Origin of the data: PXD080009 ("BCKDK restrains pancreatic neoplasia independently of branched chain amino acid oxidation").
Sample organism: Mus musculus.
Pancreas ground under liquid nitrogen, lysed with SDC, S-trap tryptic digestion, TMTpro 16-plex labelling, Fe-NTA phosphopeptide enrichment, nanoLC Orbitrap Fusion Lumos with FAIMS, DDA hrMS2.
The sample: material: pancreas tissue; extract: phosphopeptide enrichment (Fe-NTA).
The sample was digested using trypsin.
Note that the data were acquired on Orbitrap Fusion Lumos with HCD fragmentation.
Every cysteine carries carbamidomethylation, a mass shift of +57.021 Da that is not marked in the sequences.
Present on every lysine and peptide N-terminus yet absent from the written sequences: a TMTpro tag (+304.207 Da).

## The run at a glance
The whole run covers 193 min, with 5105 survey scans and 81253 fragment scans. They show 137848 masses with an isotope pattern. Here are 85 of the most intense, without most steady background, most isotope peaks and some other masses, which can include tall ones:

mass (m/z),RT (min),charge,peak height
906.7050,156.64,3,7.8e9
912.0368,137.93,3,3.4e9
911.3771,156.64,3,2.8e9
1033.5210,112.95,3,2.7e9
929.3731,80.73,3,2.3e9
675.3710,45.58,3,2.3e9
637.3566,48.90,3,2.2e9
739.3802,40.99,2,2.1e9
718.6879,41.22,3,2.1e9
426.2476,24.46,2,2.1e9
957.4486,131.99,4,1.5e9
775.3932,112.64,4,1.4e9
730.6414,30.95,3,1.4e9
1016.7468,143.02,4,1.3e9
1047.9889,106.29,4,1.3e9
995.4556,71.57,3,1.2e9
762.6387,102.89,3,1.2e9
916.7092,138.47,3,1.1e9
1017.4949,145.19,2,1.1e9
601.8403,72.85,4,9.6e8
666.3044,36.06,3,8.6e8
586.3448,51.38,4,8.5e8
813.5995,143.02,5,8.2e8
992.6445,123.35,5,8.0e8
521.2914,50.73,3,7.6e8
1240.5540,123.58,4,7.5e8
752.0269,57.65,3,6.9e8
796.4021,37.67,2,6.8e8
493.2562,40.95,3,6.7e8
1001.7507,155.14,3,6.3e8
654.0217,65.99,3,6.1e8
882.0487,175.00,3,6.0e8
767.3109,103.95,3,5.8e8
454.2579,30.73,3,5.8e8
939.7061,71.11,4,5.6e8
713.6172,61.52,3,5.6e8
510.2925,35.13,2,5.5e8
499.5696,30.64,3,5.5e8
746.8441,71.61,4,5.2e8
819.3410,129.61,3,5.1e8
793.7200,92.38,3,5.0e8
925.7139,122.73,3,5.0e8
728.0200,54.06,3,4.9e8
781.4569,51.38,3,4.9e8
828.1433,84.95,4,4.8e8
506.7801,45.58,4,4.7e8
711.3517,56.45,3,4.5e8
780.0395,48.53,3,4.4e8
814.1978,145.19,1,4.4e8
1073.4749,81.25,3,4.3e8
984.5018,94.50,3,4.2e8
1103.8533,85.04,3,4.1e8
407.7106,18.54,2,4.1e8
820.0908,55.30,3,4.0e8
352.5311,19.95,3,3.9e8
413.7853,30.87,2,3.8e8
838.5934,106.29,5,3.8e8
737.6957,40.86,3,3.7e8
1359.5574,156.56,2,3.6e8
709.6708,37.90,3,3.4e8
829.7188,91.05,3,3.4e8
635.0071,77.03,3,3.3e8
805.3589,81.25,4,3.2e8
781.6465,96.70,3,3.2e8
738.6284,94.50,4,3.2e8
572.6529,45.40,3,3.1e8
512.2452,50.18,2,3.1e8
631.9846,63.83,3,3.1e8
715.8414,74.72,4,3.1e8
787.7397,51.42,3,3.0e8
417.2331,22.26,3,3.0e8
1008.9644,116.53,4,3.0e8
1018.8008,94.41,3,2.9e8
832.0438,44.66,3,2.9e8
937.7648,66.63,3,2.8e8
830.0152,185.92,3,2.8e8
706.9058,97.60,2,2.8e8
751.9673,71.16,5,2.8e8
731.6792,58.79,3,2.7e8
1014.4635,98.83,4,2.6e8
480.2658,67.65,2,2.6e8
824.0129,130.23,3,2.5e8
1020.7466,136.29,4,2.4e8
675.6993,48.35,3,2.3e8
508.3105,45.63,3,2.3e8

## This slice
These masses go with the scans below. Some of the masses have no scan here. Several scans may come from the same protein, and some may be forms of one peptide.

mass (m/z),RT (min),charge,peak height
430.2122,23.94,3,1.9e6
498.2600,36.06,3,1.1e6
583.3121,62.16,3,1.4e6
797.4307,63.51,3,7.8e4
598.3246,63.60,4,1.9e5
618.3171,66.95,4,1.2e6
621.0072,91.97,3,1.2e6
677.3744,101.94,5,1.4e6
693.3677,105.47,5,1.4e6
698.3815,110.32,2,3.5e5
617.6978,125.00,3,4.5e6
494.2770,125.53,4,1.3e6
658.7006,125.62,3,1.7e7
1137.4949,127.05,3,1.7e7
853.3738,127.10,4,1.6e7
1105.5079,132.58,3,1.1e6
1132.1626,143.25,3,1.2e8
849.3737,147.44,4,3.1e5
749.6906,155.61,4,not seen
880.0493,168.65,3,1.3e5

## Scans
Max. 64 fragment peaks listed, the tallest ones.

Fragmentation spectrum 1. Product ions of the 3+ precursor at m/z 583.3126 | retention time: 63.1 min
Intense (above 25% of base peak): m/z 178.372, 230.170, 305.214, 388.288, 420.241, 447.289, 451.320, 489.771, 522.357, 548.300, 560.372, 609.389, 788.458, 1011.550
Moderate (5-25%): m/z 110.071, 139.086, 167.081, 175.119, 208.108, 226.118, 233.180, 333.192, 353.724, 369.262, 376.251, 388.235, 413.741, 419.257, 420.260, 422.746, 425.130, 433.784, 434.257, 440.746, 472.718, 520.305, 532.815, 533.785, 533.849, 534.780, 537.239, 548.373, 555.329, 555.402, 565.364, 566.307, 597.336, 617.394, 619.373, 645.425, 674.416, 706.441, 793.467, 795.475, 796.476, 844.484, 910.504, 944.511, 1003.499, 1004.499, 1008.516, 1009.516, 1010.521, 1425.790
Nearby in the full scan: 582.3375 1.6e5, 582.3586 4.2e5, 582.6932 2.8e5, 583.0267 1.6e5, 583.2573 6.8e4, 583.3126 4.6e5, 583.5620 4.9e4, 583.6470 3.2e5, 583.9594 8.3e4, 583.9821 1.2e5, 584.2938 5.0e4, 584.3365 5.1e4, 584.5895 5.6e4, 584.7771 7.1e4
Assigned peaks: 451.320: y1 +K; 522.357: y2 +A; 609.389: y3 +S; 706.441: y4 +P; 353.724: y4++; 376.251: b1 +A; 447.289: b2 +A; 560.372: b3 +L; 617.394: b4 +G; 674.416: b5 +G; 788.458: b6 +N; 388.235: y5-H3PO4++; 944.511: b8-H3PO4; 305.214: intact tag
Rank 1: AALGGNSS(ph)PSAK - likely, 80% or AALGGNS(ph)SPSAK - unlikely, 15%
Localization is not certain.
Source protein: Large ribosomal subunit protein P2 (Rplp2, P99027)

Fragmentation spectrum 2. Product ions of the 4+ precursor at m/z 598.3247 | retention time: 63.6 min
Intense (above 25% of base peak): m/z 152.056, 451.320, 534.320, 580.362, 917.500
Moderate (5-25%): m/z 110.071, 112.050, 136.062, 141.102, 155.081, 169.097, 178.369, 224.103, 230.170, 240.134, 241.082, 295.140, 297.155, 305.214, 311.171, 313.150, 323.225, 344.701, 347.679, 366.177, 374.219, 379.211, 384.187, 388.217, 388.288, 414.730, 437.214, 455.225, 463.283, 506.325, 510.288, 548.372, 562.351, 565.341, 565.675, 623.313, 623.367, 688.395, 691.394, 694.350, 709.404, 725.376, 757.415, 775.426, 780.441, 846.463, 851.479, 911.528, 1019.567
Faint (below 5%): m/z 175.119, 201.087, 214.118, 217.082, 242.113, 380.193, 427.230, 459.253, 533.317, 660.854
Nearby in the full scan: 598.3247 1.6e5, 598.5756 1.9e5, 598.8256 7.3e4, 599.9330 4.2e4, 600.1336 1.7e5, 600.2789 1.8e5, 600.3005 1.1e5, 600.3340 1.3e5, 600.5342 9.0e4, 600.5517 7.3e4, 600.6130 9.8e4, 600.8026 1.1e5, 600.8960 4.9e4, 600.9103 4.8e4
Assigned peaks: 451.320: y1 +K; 580.362: y2 +E; 709.404: y3 +E; 780.441: y4 +A; 851.479: y5 +A; 1019.567: y7 +PA; 510.288: y7++; 463.283: b2 +SA; 534.320: b3 +A; 688.395: b5 +PG; 775.426: b6 +S; 846.463: b7 +A; 917.500: b8 +A; 562.351: y2-H2O; 691.394: y3-H2O; 757.415: b6-H2O; 506.325: a3; 141.102: int(AP-CO); 155.081: int(PG); 169.097: int(AP); 201.087: int(AE); 214.118: int(AAA); 224.103: int(PGS-H2O); 240.134: int(AAP); 242.113: int(PGS); 297.155: int(AAPG); 311.171: int(AAPA); 313.150: int(APGS); 384.187: int(PGSAA); 455.225: int(PAAGSA); 305.214: intact tag
Rank 1: SAAPGSAAPAAGSAPAAAEEK - confident, 99%
Source protein: Large ribosomal subunit protein P2 (Rplp2, P99027)

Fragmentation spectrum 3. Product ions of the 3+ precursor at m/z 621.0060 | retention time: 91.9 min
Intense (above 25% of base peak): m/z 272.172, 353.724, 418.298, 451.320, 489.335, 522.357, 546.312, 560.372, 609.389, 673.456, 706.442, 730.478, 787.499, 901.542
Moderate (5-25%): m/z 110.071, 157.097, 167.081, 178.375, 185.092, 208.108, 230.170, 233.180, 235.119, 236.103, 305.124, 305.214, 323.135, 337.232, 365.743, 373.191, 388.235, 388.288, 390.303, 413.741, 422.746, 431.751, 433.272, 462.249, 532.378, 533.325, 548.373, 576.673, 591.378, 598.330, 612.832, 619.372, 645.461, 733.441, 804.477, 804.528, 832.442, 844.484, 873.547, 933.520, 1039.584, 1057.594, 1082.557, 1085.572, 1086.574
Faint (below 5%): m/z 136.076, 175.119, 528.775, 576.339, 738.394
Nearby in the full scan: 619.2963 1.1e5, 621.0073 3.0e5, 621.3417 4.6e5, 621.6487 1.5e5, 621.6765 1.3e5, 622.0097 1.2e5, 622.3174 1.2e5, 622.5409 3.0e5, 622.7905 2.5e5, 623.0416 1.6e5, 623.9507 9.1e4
Assigned peaks: 451.320: y1 +K; 522.357: y2 +A; 609.389: y3 +S; 706.442: y4 +P; 353.724: y4++; 418.298: b1 +L; 489.335: b2 +A; 560.372: b3 +A; 673.456: b4 +L; 730.478: b5 +G; 787.499: b6 +G; 901.542: b7 +N; 591.378: y3-H2O; 388.235: y5-H3PO4++; 431.751: y6-H3PO4++; 1057.594: b9-H3PO4; 390.303: a1; 532.378: a3; 645.461: a4; 873.547: a7; 157.097: int(PS-CO); 167.081: int(PS-H2O); 185.092: int(PS); 305.214: intact tag
Rank 1: LAALGGNSS(ph)PSAK - probable, 95%
Source protein: Large ribosomal subunit protein P2 (Rplp2, P99027)

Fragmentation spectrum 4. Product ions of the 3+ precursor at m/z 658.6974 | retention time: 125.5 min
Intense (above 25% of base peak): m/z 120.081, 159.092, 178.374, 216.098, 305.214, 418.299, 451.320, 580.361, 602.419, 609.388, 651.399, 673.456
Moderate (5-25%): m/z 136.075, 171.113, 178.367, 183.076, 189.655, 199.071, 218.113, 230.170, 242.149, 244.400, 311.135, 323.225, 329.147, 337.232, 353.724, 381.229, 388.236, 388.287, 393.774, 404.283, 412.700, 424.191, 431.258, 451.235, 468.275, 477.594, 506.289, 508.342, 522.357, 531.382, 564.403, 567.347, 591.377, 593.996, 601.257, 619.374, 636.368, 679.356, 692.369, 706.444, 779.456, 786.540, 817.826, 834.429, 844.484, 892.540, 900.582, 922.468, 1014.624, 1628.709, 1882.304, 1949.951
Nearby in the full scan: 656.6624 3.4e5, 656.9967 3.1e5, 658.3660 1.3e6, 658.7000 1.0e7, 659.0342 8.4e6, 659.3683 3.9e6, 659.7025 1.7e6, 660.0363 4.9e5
Against scan 3, this peptide measures about 113.07 Da heavier. The peaks in common include scan 3's b1, y1, y2, y3, y4 and y4++. Moved by the same mass: scan 3's b2 to 602.419 (b3 here), b3 to 673.456 (b4 here), b4 to 786.540 (b5 here), b6 to 900.582 (b7 here), b7 to 1014.624 (b8 here).
Assigned peaks: 451.320: y1 +K; 522.357: y2 +A; 609.388: y3 +S; 706.444: y4 +P; 353.724: y4++; 418.299: b1 +L; 531.382: b2 +L; 602.419: b3 +A; 673.456: b4 +A; 786.540: b5 +L; 900.582: b7 +GG; 1014.624: b8 +N; 591.377: y3-H2O; 388.236: y5-H3PO4++; 242.149: int(ALG); 305.214: intact tag
Rank 1: LLAALGGNSS(ph)PSAK - probable, 85%
Source protein: Large ribosomal subunit protein P2 (Rplp2, P99027)

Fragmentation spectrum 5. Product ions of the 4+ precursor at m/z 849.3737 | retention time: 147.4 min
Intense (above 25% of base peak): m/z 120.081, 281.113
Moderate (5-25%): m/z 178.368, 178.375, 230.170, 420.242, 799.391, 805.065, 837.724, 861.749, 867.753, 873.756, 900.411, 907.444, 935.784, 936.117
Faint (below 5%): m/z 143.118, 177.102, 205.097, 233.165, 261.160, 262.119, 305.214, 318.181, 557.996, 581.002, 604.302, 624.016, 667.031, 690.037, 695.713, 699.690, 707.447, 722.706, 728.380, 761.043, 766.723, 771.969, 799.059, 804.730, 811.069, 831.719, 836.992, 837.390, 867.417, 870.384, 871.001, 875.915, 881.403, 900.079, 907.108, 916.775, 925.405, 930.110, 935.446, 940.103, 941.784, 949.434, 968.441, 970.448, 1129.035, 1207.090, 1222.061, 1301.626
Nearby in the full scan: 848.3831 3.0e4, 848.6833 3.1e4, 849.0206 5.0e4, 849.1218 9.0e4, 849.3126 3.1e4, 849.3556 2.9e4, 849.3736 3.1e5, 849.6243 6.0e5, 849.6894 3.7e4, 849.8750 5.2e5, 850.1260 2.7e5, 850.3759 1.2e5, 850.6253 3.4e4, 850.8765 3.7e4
Assigned peaks: 281.113: y2 +FD; 420.242: b1 +D; 707.447: b4++ +EKK; 771.969: b5++ +E; 557.996: b6+++ +E; 699.690: b9+++ +S(ph)EE; 870.384: b13+++; 871.001: b7-H3PO4++; 262.119: int(GFG); 318.181: int(FGL); 120.081: imm. F; 305.214: intact tag
Rank 1: DEKKEES(ph)EES(ph)DDDMGFGLFD - probable, 90%
Source protein: Large ribosomal subunit protein P2 (Rplp2, P99027)

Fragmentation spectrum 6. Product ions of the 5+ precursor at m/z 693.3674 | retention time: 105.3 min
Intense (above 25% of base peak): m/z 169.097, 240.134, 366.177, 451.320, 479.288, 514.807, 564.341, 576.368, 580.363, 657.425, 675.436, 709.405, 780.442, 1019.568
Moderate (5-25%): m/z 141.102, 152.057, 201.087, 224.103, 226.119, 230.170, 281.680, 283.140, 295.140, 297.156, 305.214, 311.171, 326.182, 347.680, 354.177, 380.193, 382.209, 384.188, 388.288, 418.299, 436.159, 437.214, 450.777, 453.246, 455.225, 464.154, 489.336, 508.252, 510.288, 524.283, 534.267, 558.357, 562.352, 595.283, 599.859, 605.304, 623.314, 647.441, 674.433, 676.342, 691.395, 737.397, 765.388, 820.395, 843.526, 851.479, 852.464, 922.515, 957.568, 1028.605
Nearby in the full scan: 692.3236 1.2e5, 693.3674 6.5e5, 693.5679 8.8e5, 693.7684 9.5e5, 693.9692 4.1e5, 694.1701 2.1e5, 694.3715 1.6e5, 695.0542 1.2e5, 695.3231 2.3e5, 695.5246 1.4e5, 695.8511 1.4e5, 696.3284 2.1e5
Compared with scan 2, the neutral mass is about 1072.53 Da heavier. Recurring here: that scan's y1, y2, y3, y4, y5, y7 and y7++.
Assigned peaks: 451.320: y1 +K; 580.363: y2 +E; 709.405: y3 +E; 780.442: y4 +A; 851.479: y5 +A; 922.515: y6 +A; 1019.568: y7 +P; 510.288: y7++; 737.397: y13++; 418.299: b1 +L; 489.336: b2 +A; 576.368: b3 +S; 675.436: b4 +V; 843.526: b6 +PA; 957.568: b8 +GG; 1028.605: b9 +A; 562.352: y2-H2O; 281.680: y2-H2O++; 691.395: y3-H2O; 382.209: y4-NH3++; 453.246: y6-NH3++; 558.357: b3-H2O; 657.425: b4-H2O; 647.441: a4; 141.102: int(PA-CO); 169.097: int(PA); 201.087: int(AE); 226.119: int(PAG); 240.134: int(AAP); 283.140: int(PAGG); 297.156: int(AAPG); 311.171: int(AAPA); 354.177: int(PAGGA); 384.188: int(PGSAA); 455.225: int(PAAGSA); 305.214: intact tag
Rank 1: LASVPAGGAVAVS(ph)AAPGSAAPAAGSAPAAAEEK - possible, 55% or LASVPAGGAVAVSAAPGS(ph)AAPAAGSAPAAAEEK - unlikely, 30%
Localization is not certain.
Source protein: Large ribosomal subunit protein P2 (Rplp2, P99027)

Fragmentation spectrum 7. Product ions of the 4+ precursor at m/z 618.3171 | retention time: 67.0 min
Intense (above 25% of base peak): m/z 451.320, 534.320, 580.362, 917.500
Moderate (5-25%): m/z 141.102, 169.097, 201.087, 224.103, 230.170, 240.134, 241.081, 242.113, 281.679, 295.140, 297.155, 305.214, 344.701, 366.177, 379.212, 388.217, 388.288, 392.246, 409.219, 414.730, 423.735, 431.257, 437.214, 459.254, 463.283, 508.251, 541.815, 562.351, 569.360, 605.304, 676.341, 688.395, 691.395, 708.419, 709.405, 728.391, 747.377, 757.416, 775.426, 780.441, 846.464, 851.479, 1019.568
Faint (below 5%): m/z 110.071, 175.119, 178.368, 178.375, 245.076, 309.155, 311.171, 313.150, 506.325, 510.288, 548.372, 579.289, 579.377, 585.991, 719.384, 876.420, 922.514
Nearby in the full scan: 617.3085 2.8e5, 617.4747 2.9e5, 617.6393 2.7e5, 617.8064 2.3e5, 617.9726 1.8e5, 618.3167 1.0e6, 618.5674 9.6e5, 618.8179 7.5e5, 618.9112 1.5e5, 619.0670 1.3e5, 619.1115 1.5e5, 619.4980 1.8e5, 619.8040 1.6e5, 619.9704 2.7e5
Compared with scan 2, the neutral mass is about 79.97 Da heavier. The peaks in common include that scan's b8, y1, y2, y3, y4, y5, y7 and y7++.
Assigned peaks: 451.320: y1 +K; 580.362: y2 +E; 709.405: y3 +E; 780.441: y4 +A; 851.479: y5 +A; 922.514: y6 +A; 1019.568: y7 +P; 510.288: y7++; 392.246: b1 +S; 463.283: b2 +A; 534.320: b3 +A; 688.395: b5 +PG; 775.426: b6 +S; 846.464: b7 +A; 917.500: b8 +A; 562.351: y2-H2O; 281.679: y2-H2O++; 691.395: y3-H2O; 728.391: y13-H3PO4++; 757.416: b6-H2O; 506.325: a3; 141.102: int(AP-CO); 169.097: int(AP); 201.087: int(AE); 224.103: int(PGS-H2O); 240.134: int(AAP); 242.113: int(PGS); 297.155: int(AAPG); 311.171: int(AAPA); 313.150: int(APGS); 305.214: intact tag
Rank 1: SAAPGSAAPAAGS(ph)APAAAEEK - confident, 99%
Source protein: Large ribosomal subunit protein P2 (Rplp2, P99027)

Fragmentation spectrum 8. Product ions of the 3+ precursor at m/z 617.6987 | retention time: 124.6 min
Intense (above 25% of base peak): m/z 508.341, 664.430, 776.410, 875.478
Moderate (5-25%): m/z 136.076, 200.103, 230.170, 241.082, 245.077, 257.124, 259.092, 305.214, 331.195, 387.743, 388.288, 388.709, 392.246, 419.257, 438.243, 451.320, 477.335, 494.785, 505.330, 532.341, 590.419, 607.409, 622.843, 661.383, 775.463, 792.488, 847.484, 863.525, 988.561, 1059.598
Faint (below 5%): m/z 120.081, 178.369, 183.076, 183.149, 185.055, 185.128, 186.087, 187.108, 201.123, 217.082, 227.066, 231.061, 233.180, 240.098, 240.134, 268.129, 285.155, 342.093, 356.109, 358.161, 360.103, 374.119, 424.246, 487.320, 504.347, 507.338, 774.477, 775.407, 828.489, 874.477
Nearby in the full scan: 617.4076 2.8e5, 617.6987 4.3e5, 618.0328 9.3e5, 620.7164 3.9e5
Assigned peaks: 451.320: y1 +K; 508.341: y2 +G; 607.409: y3 +V; 664.430: y4 +G; 792.488: y5 +Q; 863.525: y6 +A; 419.257: b1 +N; 532.341: b2 +I; 661.383: b3 +E; 776.410: b4 +D; 875.478: b5 +V; 988.561: b6 +I; 1059.598: b7 +A; 775.463: y5-NH3; 504.347: a2; 847.484: a5; 185.128: int(IA); 186.087: int(QG); 200.103: int(AQ); 217.082: int(ED-CO); 227.066: int(ED-H2O); 245.077: int(ED); 257.124: int(AQG); 285.155: int(QGV); 358.161: int(IED); 305.214: intact tag
Rank 1: NIEDVIAQGVGK - confident, 99%
Source protein: Large ribosomal subunit protein P2 (Rplp2, P99027)

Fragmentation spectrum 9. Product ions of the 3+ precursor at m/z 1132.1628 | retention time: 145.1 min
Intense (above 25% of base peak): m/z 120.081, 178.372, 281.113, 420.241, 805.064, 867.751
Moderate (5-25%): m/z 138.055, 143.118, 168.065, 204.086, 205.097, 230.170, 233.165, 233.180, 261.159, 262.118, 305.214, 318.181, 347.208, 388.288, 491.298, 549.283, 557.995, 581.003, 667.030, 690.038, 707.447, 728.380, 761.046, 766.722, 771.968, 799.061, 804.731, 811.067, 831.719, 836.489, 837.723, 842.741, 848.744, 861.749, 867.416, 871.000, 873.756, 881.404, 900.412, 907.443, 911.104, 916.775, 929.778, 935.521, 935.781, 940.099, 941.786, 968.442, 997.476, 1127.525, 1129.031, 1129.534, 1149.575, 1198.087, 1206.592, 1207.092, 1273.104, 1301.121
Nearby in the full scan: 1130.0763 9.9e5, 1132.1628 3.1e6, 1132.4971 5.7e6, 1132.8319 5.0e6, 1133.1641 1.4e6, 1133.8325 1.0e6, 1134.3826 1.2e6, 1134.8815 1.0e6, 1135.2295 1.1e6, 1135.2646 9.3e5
The same neutral mass as scan 5, at another charge, but 2 min earlier. Shared peaks include scan 5's b1, b4++, b5++ and y2.
Assigned peaks: 281.113: y2 +FD; 420.241: b1 +D; 549.283: b2 +E; 491.298: b3++ +K; 707.447: b4++ +K; 771.968: b5++ +E; 836.489: b6++ +E; 871.000: b7-H3PO4++; 935.521: b8-H3PO4++; 262.118: int(GFG); 318.181: int(FGL); 120.081: imm. F; 305.214: intact tag
Rank 1: DEKKEES(ph)EES(ph)DDDMGFGLFD - probable, 90%
Source protein: Large ribosomal subunit protein P2 (Rplp2, P99027)

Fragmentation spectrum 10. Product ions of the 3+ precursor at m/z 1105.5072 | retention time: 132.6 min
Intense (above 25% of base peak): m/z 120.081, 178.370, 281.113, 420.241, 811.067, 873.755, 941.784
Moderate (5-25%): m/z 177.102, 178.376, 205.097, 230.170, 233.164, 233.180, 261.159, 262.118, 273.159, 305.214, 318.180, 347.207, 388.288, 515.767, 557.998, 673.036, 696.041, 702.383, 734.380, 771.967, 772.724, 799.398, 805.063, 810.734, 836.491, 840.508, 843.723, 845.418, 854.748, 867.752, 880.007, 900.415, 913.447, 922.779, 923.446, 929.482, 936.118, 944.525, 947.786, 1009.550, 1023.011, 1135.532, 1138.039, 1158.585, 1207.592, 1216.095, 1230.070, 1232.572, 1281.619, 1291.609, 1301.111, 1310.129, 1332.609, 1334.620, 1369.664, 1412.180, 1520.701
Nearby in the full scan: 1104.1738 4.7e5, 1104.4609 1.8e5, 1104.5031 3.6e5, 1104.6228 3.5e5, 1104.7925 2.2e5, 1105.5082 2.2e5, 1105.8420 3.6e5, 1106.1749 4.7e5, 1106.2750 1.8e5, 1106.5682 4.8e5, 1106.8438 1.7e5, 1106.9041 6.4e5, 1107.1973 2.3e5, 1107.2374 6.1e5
Relative to scan 5, this peptide measures about 79.97 Da lighter. Recurring here: that scan's b1, b5++ and y2.
Assigned peaks: 281.113: y2 +FD; 420.241: b1 +D; 771.967: b5++; 836.491: b6++ +E; 880.007: b7++ +S; 944.525: b8++ +E; 1334.620: y18-H3PO4++; 1158.585: b12-H3PO4++; 1216.095: b13-H3PO4++; 1281.619: b14-H3PO4++; 1310.129: b15-H3PO4++; 1412.180: b17-H3PO4++; 262.118: int(GFG); 318.180: int(FGL); 120.081: imm. F; 305.214: intact tag
Rank 1: DEKKEESEES(ph)DDDMGFGLFD - confident, 98%
Source protein: Large ribosomal subunit protein P2 (Rplp2, P99027)

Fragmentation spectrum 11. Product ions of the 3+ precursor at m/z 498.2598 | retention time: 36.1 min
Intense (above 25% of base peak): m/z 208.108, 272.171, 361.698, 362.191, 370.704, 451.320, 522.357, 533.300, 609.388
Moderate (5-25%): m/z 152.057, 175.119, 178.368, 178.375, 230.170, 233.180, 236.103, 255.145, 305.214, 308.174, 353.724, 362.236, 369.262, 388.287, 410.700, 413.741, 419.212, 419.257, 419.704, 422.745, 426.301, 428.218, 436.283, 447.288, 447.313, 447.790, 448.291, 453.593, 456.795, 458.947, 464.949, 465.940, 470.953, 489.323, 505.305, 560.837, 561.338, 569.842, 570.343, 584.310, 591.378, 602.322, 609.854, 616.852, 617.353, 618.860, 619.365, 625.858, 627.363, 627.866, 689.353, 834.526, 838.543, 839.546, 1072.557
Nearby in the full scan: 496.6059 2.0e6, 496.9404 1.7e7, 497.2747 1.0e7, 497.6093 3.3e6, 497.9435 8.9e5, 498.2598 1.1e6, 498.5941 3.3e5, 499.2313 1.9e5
Against scan 3, this peptide measures about 368.24 Da lighter. Shared peaks include that scan's y1, y2, y3 and y4++. Shifted by that mass: scan 3's b5 to 362.236 (b1 here), b6 to 419.257 (b2 here), b7 to 533.300 (b3 here).
Assigned peaks: 451.320: y1 +K; 522.357: y2 +A; 609.388: y3 +S; 353.724: y4++ +P; 362.236: b1 +G; 419.257: b2 +G; 533.300: b3 +N; 591.378: y3-H2O; 428.218: y5-H2O++; 602.322: b4-H2O; 689.353: b5-H3PO4; 505.305: a3; 305.214: intact tag
Rank 1: GGNSS(ph)PSAK - possible, 60% or GGNS(ph)SPSAK - possible, 40%
Localization is not certain.
Source protein: Large ribosomal subunit protein P2 (Rplp2, P99027)

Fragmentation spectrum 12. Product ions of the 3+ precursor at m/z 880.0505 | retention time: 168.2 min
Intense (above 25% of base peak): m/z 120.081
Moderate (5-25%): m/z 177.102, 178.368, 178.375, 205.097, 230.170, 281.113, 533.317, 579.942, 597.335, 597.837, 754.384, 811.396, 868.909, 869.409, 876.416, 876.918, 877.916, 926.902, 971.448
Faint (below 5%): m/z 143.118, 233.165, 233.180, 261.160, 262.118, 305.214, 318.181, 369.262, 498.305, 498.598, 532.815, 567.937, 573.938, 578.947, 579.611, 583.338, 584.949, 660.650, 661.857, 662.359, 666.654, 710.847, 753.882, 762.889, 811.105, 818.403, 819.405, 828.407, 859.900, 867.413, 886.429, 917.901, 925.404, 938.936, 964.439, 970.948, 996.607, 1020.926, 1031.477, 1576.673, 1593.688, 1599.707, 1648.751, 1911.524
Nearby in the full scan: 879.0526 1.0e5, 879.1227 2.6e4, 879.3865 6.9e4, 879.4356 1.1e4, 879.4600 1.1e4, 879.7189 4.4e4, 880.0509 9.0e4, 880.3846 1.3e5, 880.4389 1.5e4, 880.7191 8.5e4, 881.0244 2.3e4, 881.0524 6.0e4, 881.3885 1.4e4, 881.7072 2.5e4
Assigned peaks: 281.113: y2 +FD; 369.262: b1++ +K; 498.305: b3++ +EE; 710.847: b6++ +S(ph)EE; 926.902: b10++; 1020.926: b12++ +MG; 532.815: b4-H3PO4++; 597.335: b5-H3PO4++; 661.857: b6-H3PO4++; 762.889: b8-H3PO4++; 877.916: b10-H3PO4++; 917.901: b10-H2O++; 177.102: int(GF-CO); 205.097: int(GF); 233.165: int(LF-CO); 261.160: int(LF); 262.118: int(GFG); 318.181: int(FGL); 120.081: imm. F; 305.214: intact tag; 597.837: b5-H3PO4++ 13C; 662.359: b6-H3PO4++ 13C
Rank 1: KEES(ph)EESDDDMGFGLFD - confident, 99%
Source protein: Large ribosomal subunit protein P2 (Rplp2, P99027)

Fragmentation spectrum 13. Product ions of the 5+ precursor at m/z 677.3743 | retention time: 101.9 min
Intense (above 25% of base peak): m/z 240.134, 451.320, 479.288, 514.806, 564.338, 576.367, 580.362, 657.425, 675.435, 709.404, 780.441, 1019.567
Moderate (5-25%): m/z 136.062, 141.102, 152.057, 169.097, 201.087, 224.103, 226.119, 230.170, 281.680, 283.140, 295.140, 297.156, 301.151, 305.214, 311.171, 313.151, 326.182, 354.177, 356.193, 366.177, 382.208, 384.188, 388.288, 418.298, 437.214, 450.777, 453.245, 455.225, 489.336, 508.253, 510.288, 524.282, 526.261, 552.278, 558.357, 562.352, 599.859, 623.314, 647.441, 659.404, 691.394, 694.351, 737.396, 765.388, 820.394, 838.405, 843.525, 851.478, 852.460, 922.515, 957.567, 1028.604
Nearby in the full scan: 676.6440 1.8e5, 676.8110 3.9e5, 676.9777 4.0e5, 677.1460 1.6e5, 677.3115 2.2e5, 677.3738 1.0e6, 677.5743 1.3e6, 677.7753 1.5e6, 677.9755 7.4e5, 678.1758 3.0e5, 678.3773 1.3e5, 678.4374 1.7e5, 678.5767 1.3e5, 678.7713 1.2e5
Compared with scan 2, the neutral mass is about 992.57 Da heavier. Recurring here: scan 2's y1, y2, y3, y4, y5, y7 and y7++.
Assigned peaks: 451.320: y1 +K; 580.362: y2 +E; 709.404: y3 +E; 780.441: y4 +A; 851.478: y5 +A; 922.515: y6 +A; 1019.567: y7 +P; 510.288: y7++; 737.396: y13++; 418.298: b1 +L; 489.336: b2 +A; 576.367: b3 +S; 675.435: b4 +V; 843.525: b6 +PA; 957.567: b8 +GG; 1028.604: b9 +A; 562.352: y2-H2O; 281.680: y2-H2O++; 691.394: y3-H2O; 382.208: y4-NH3++; 453.245: y6-NH3++; 558.357: b3-H2O; 657.425: b4-H2O; 647.441: a4; 141.102: int(PA-CO); 169.097: int(PA); 201.087: int(AE); 226.119: int(PAG); 240.134: int(AAP); 283.140: int(PAGG); 297.156: int(AAPG); 311.171: int(AAPA); 313.151: int(APGS); 354.177: int(PAGGA); 384.188: int(PGSAA); 455.225: int(PAAGSA); 305.214: intact tag
Rank 1: LASVPAGGAVAVSAAPGSAAPAAGSAPAAAEEK - probable, 90%
Source protein: Large ribosomal subunit protein P2 (Rplp2, P99027)

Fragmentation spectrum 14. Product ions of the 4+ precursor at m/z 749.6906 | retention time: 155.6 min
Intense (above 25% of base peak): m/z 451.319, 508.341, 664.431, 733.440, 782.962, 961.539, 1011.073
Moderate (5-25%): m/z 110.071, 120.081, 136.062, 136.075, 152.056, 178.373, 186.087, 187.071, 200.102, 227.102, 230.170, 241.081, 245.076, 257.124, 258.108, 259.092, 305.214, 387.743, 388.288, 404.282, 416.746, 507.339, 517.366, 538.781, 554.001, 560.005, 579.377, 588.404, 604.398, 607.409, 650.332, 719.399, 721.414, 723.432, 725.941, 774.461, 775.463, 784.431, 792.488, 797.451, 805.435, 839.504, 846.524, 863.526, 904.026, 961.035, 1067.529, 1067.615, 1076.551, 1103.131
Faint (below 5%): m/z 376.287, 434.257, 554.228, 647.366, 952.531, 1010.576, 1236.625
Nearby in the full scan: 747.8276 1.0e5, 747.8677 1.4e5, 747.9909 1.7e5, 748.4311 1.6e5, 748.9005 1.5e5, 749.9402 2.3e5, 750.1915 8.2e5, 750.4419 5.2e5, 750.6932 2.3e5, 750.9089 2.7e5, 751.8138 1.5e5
Compared with scan 8, the neutral mass is about 1144.66 Da heavier. Recurring here: scan 8's y1, y2, y3, y4, y5 and y6.
Assigned peaks: 451.319: y1 +K; 508.341: y2 +G; 607.409: y3 +V; 664.431: y4 +G; 792.488: y5 +Q; 863.526: y6 +A; 404.282: b1 +V; 517.366: b2 +I; 604.398: b3 +S; 733.440: b4 +E; 846.524: b5 +L; 1010.576: b13++; 775.463: y5-NH3; 952.531: b12-NH3++; 376.287: a1; 257.124: int(AQG); 305.214: intact tag
Rank 1: VISELNGKNIEDVIAQGVGK - probable, 90%
Source protein: Large ribosomal subunit protein P2 (Rplp2, P99027)

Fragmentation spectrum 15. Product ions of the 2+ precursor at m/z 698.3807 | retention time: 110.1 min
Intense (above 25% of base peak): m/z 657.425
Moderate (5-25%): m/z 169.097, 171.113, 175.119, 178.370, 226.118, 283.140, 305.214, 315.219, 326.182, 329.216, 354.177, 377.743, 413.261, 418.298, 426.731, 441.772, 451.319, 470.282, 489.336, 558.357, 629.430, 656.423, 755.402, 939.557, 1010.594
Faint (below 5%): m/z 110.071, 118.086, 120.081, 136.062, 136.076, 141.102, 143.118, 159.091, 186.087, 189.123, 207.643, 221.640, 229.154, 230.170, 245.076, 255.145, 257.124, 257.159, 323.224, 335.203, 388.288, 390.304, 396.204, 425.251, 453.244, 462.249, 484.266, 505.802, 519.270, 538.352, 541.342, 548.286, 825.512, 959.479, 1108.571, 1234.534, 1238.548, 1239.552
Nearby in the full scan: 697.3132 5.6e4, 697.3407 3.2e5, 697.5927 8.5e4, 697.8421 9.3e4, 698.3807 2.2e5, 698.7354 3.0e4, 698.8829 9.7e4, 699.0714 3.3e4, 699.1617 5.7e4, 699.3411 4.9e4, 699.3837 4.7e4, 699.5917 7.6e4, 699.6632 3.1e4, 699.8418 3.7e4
Assigned peaks: 118.086: y1 +V; 189.123: y2 +A; 418.298: b1 +L; 489.336: b2 +A; 755.402: b4 +S(ph)V; 1108.571: b9; 171.113: y2-H2O; 558.357: b3-H3PO4; 657.425: b4-H3PO4; 825.512: b6-H3PO4; 939.557: b8-H3PO4; 1010.594: b9-H3PO4; 390.304: a1; 186.087: int(AGG); 226.118: int(PAG); 257.124: int(AGGA); 283.140: int(PAGG); 354.177: int(PAGGA); 453.244: int(PAGGAV); 305.214: intact tag
Rank 1: LAS(ph)VPAGGAVAV - confident, 99%
Source protein: Large ribosomal subunit protein P2 (Rplp2, P99027)

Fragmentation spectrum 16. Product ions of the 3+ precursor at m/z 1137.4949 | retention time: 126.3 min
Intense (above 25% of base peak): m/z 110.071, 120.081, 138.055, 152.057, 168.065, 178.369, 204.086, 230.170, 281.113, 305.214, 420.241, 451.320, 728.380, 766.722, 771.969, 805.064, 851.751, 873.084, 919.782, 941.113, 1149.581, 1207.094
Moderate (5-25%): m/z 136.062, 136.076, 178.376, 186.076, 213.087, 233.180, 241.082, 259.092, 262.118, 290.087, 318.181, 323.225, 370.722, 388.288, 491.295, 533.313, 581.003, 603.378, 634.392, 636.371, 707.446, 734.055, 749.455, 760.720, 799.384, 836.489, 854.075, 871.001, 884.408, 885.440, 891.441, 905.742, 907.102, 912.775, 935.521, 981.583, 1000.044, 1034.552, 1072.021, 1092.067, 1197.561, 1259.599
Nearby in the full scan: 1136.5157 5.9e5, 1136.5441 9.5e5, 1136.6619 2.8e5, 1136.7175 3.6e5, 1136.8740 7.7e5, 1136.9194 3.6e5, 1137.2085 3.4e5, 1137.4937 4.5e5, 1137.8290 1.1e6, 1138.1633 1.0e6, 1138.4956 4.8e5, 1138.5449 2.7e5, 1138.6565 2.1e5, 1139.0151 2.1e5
Against scan 9, this peptide measures about 16.00 Da heavier. The peaks in common include that scan's b1, b3++, b4++, b5++, b6++ and y2.
Assigned peaks: 281.113: y2 +FD; 420.241: b1 +D; 981.583: b3 +EK; 491.295: b3++; 707.446: b4++ +K; 771.969: b5++ +E; 836.489: b6++ +E; 871.001: b7-H3PO4++; 935.521: b8-H3PO4++; 1000.044: b9-H3PO4++; 262.118: int(GFG); 318.181: int(FGL); 120.081: imm. F; 305.214: intact tag
Rank 1: DEKKEES(ph)EES(ph)DDDM(ox)GFGLFD - probable, 90%
Source protein: Large ribosomal subunit protein P2 (Rplp2, P99027)

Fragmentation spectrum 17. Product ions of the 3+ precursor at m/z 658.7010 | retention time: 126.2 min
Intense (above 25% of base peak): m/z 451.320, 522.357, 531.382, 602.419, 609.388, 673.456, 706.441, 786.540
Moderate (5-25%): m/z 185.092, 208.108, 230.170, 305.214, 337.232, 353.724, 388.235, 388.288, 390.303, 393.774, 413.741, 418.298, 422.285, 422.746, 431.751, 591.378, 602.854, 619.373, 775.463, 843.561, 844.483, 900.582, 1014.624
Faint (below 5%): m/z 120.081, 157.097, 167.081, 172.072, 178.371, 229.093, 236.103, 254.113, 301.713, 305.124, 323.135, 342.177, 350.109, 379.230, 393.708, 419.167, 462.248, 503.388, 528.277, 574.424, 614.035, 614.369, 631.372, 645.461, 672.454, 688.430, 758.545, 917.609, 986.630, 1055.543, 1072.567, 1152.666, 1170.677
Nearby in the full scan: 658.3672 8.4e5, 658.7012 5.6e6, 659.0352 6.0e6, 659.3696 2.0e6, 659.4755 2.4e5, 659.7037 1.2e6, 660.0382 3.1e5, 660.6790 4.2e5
The same precursor as scan 4. The peaks in common include scan 4's b5, b7, b8, y1, y2, y3, y4 and y4++.
Assigned peaks: 451.320: y1 +K; 522.357: y2 +A; 609.388: y3 +S; 706.441: y4 +P; 353.724: y4++; 418.298: b1 +L; 531.382: b2 +L; 602.419: b3 +A; 673.456: b4 +A; 786.540: b5 +L; 843.561: b6 +G; 900.582: b7 +G; 1014.624: b8 +N; 591.378: y3-H2O; 688.430: y4-H2O; 775.463: y5-H3PO4; 388.235: y5-H3PO4++; 431.751: y6-H3PO4++; 1170.677: b10-H3PO4; 390.303: a1; 503.388: a2; 574.424: a3; 645.461: a4; 758.545: a5; 986.630: a8; 157.097: int(PS-CO); 167.081: int(PS-H2O); 172.072: int(GN); 185.092: int(PS); 229.093: int(GGN); 342.177: int(LGGN); 305.214: intact tag
Rank 1: LLAALGGNSS(ph)PSAK - confident, 98%
Source protein: Large ribosomal subunit protein P2 (Rplp2, P99027)

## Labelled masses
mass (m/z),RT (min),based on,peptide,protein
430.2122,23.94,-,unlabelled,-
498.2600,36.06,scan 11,GGNSS(ph)PSAK (site uncertain),Rplp2
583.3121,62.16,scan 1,AALGGNSS(ph)PSAK (site uncertain),Rplp2
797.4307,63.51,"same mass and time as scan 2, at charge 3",SAAPGSAAPAAGSAPAAAEEK,Rplp2
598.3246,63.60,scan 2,SAAPGSAAPAAGSAPAAAEEK,Rplp2
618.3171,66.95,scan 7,SAAPGSAAPAAGS(ph)APAAAEEK,Rplp2
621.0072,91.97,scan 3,LAALGGNSS(ph)PSAK,Rplp2
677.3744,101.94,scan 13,LASVPAGGAVAVSAAPGSAAPAAGSAPAAAEEK,Rplp2
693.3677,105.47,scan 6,LASVPAGGAVAVS(ph)AAPGSAAPAAGSAPAAAEEK (site uncertain),Rplp2
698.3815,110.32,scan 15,LAS(ph)VPAGGAVAV,Rplp2
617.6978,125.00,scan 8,NIEDVIAQGVGK,Rplp2
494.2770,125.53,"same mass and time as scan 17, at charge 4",LLAALGGNSS(ph)PSAK,Rplp2
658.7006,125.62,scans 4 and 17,LLAALGGNSS(ph)PSAK,Rplp2
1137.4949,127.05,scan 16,DEKKEES(ph)EES(ph)DDDM(ox)GFGLFD,Rplp2
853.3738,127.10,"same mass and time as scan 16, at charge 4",DEKKEES(ph)EES(ph)DDDM(ox)GFGLFD,Rplp2
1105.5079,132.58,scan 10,DEKKEESEES(ph)DDDMGFGLFD,Rplp2
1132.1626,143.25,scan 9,DEKKEES(ph)EES(ph)DDDMGFGLFD,Rplp2
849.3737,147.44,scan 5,DEKKEES(ph)EES(ph)DDDMGFGLFD,Rplp2
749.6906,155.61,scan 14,VISELNGKNIEDVIAQGVGK,Rplp2
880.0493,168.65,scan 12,KEES(ph)EESDDDMGFGLFD,Rplp2

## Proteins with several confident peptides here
- Scans 1, 2, 3, 4, 5, 6, 7, 8, 9, 10, 11, 12, 13, 14, 15, 16 and 17: 11 peptides of Large ribosomal subunit protein P2 (Rplp2, P99027). These scans cover residues 8-21, 42-94 and 96-115 of its 115 residues.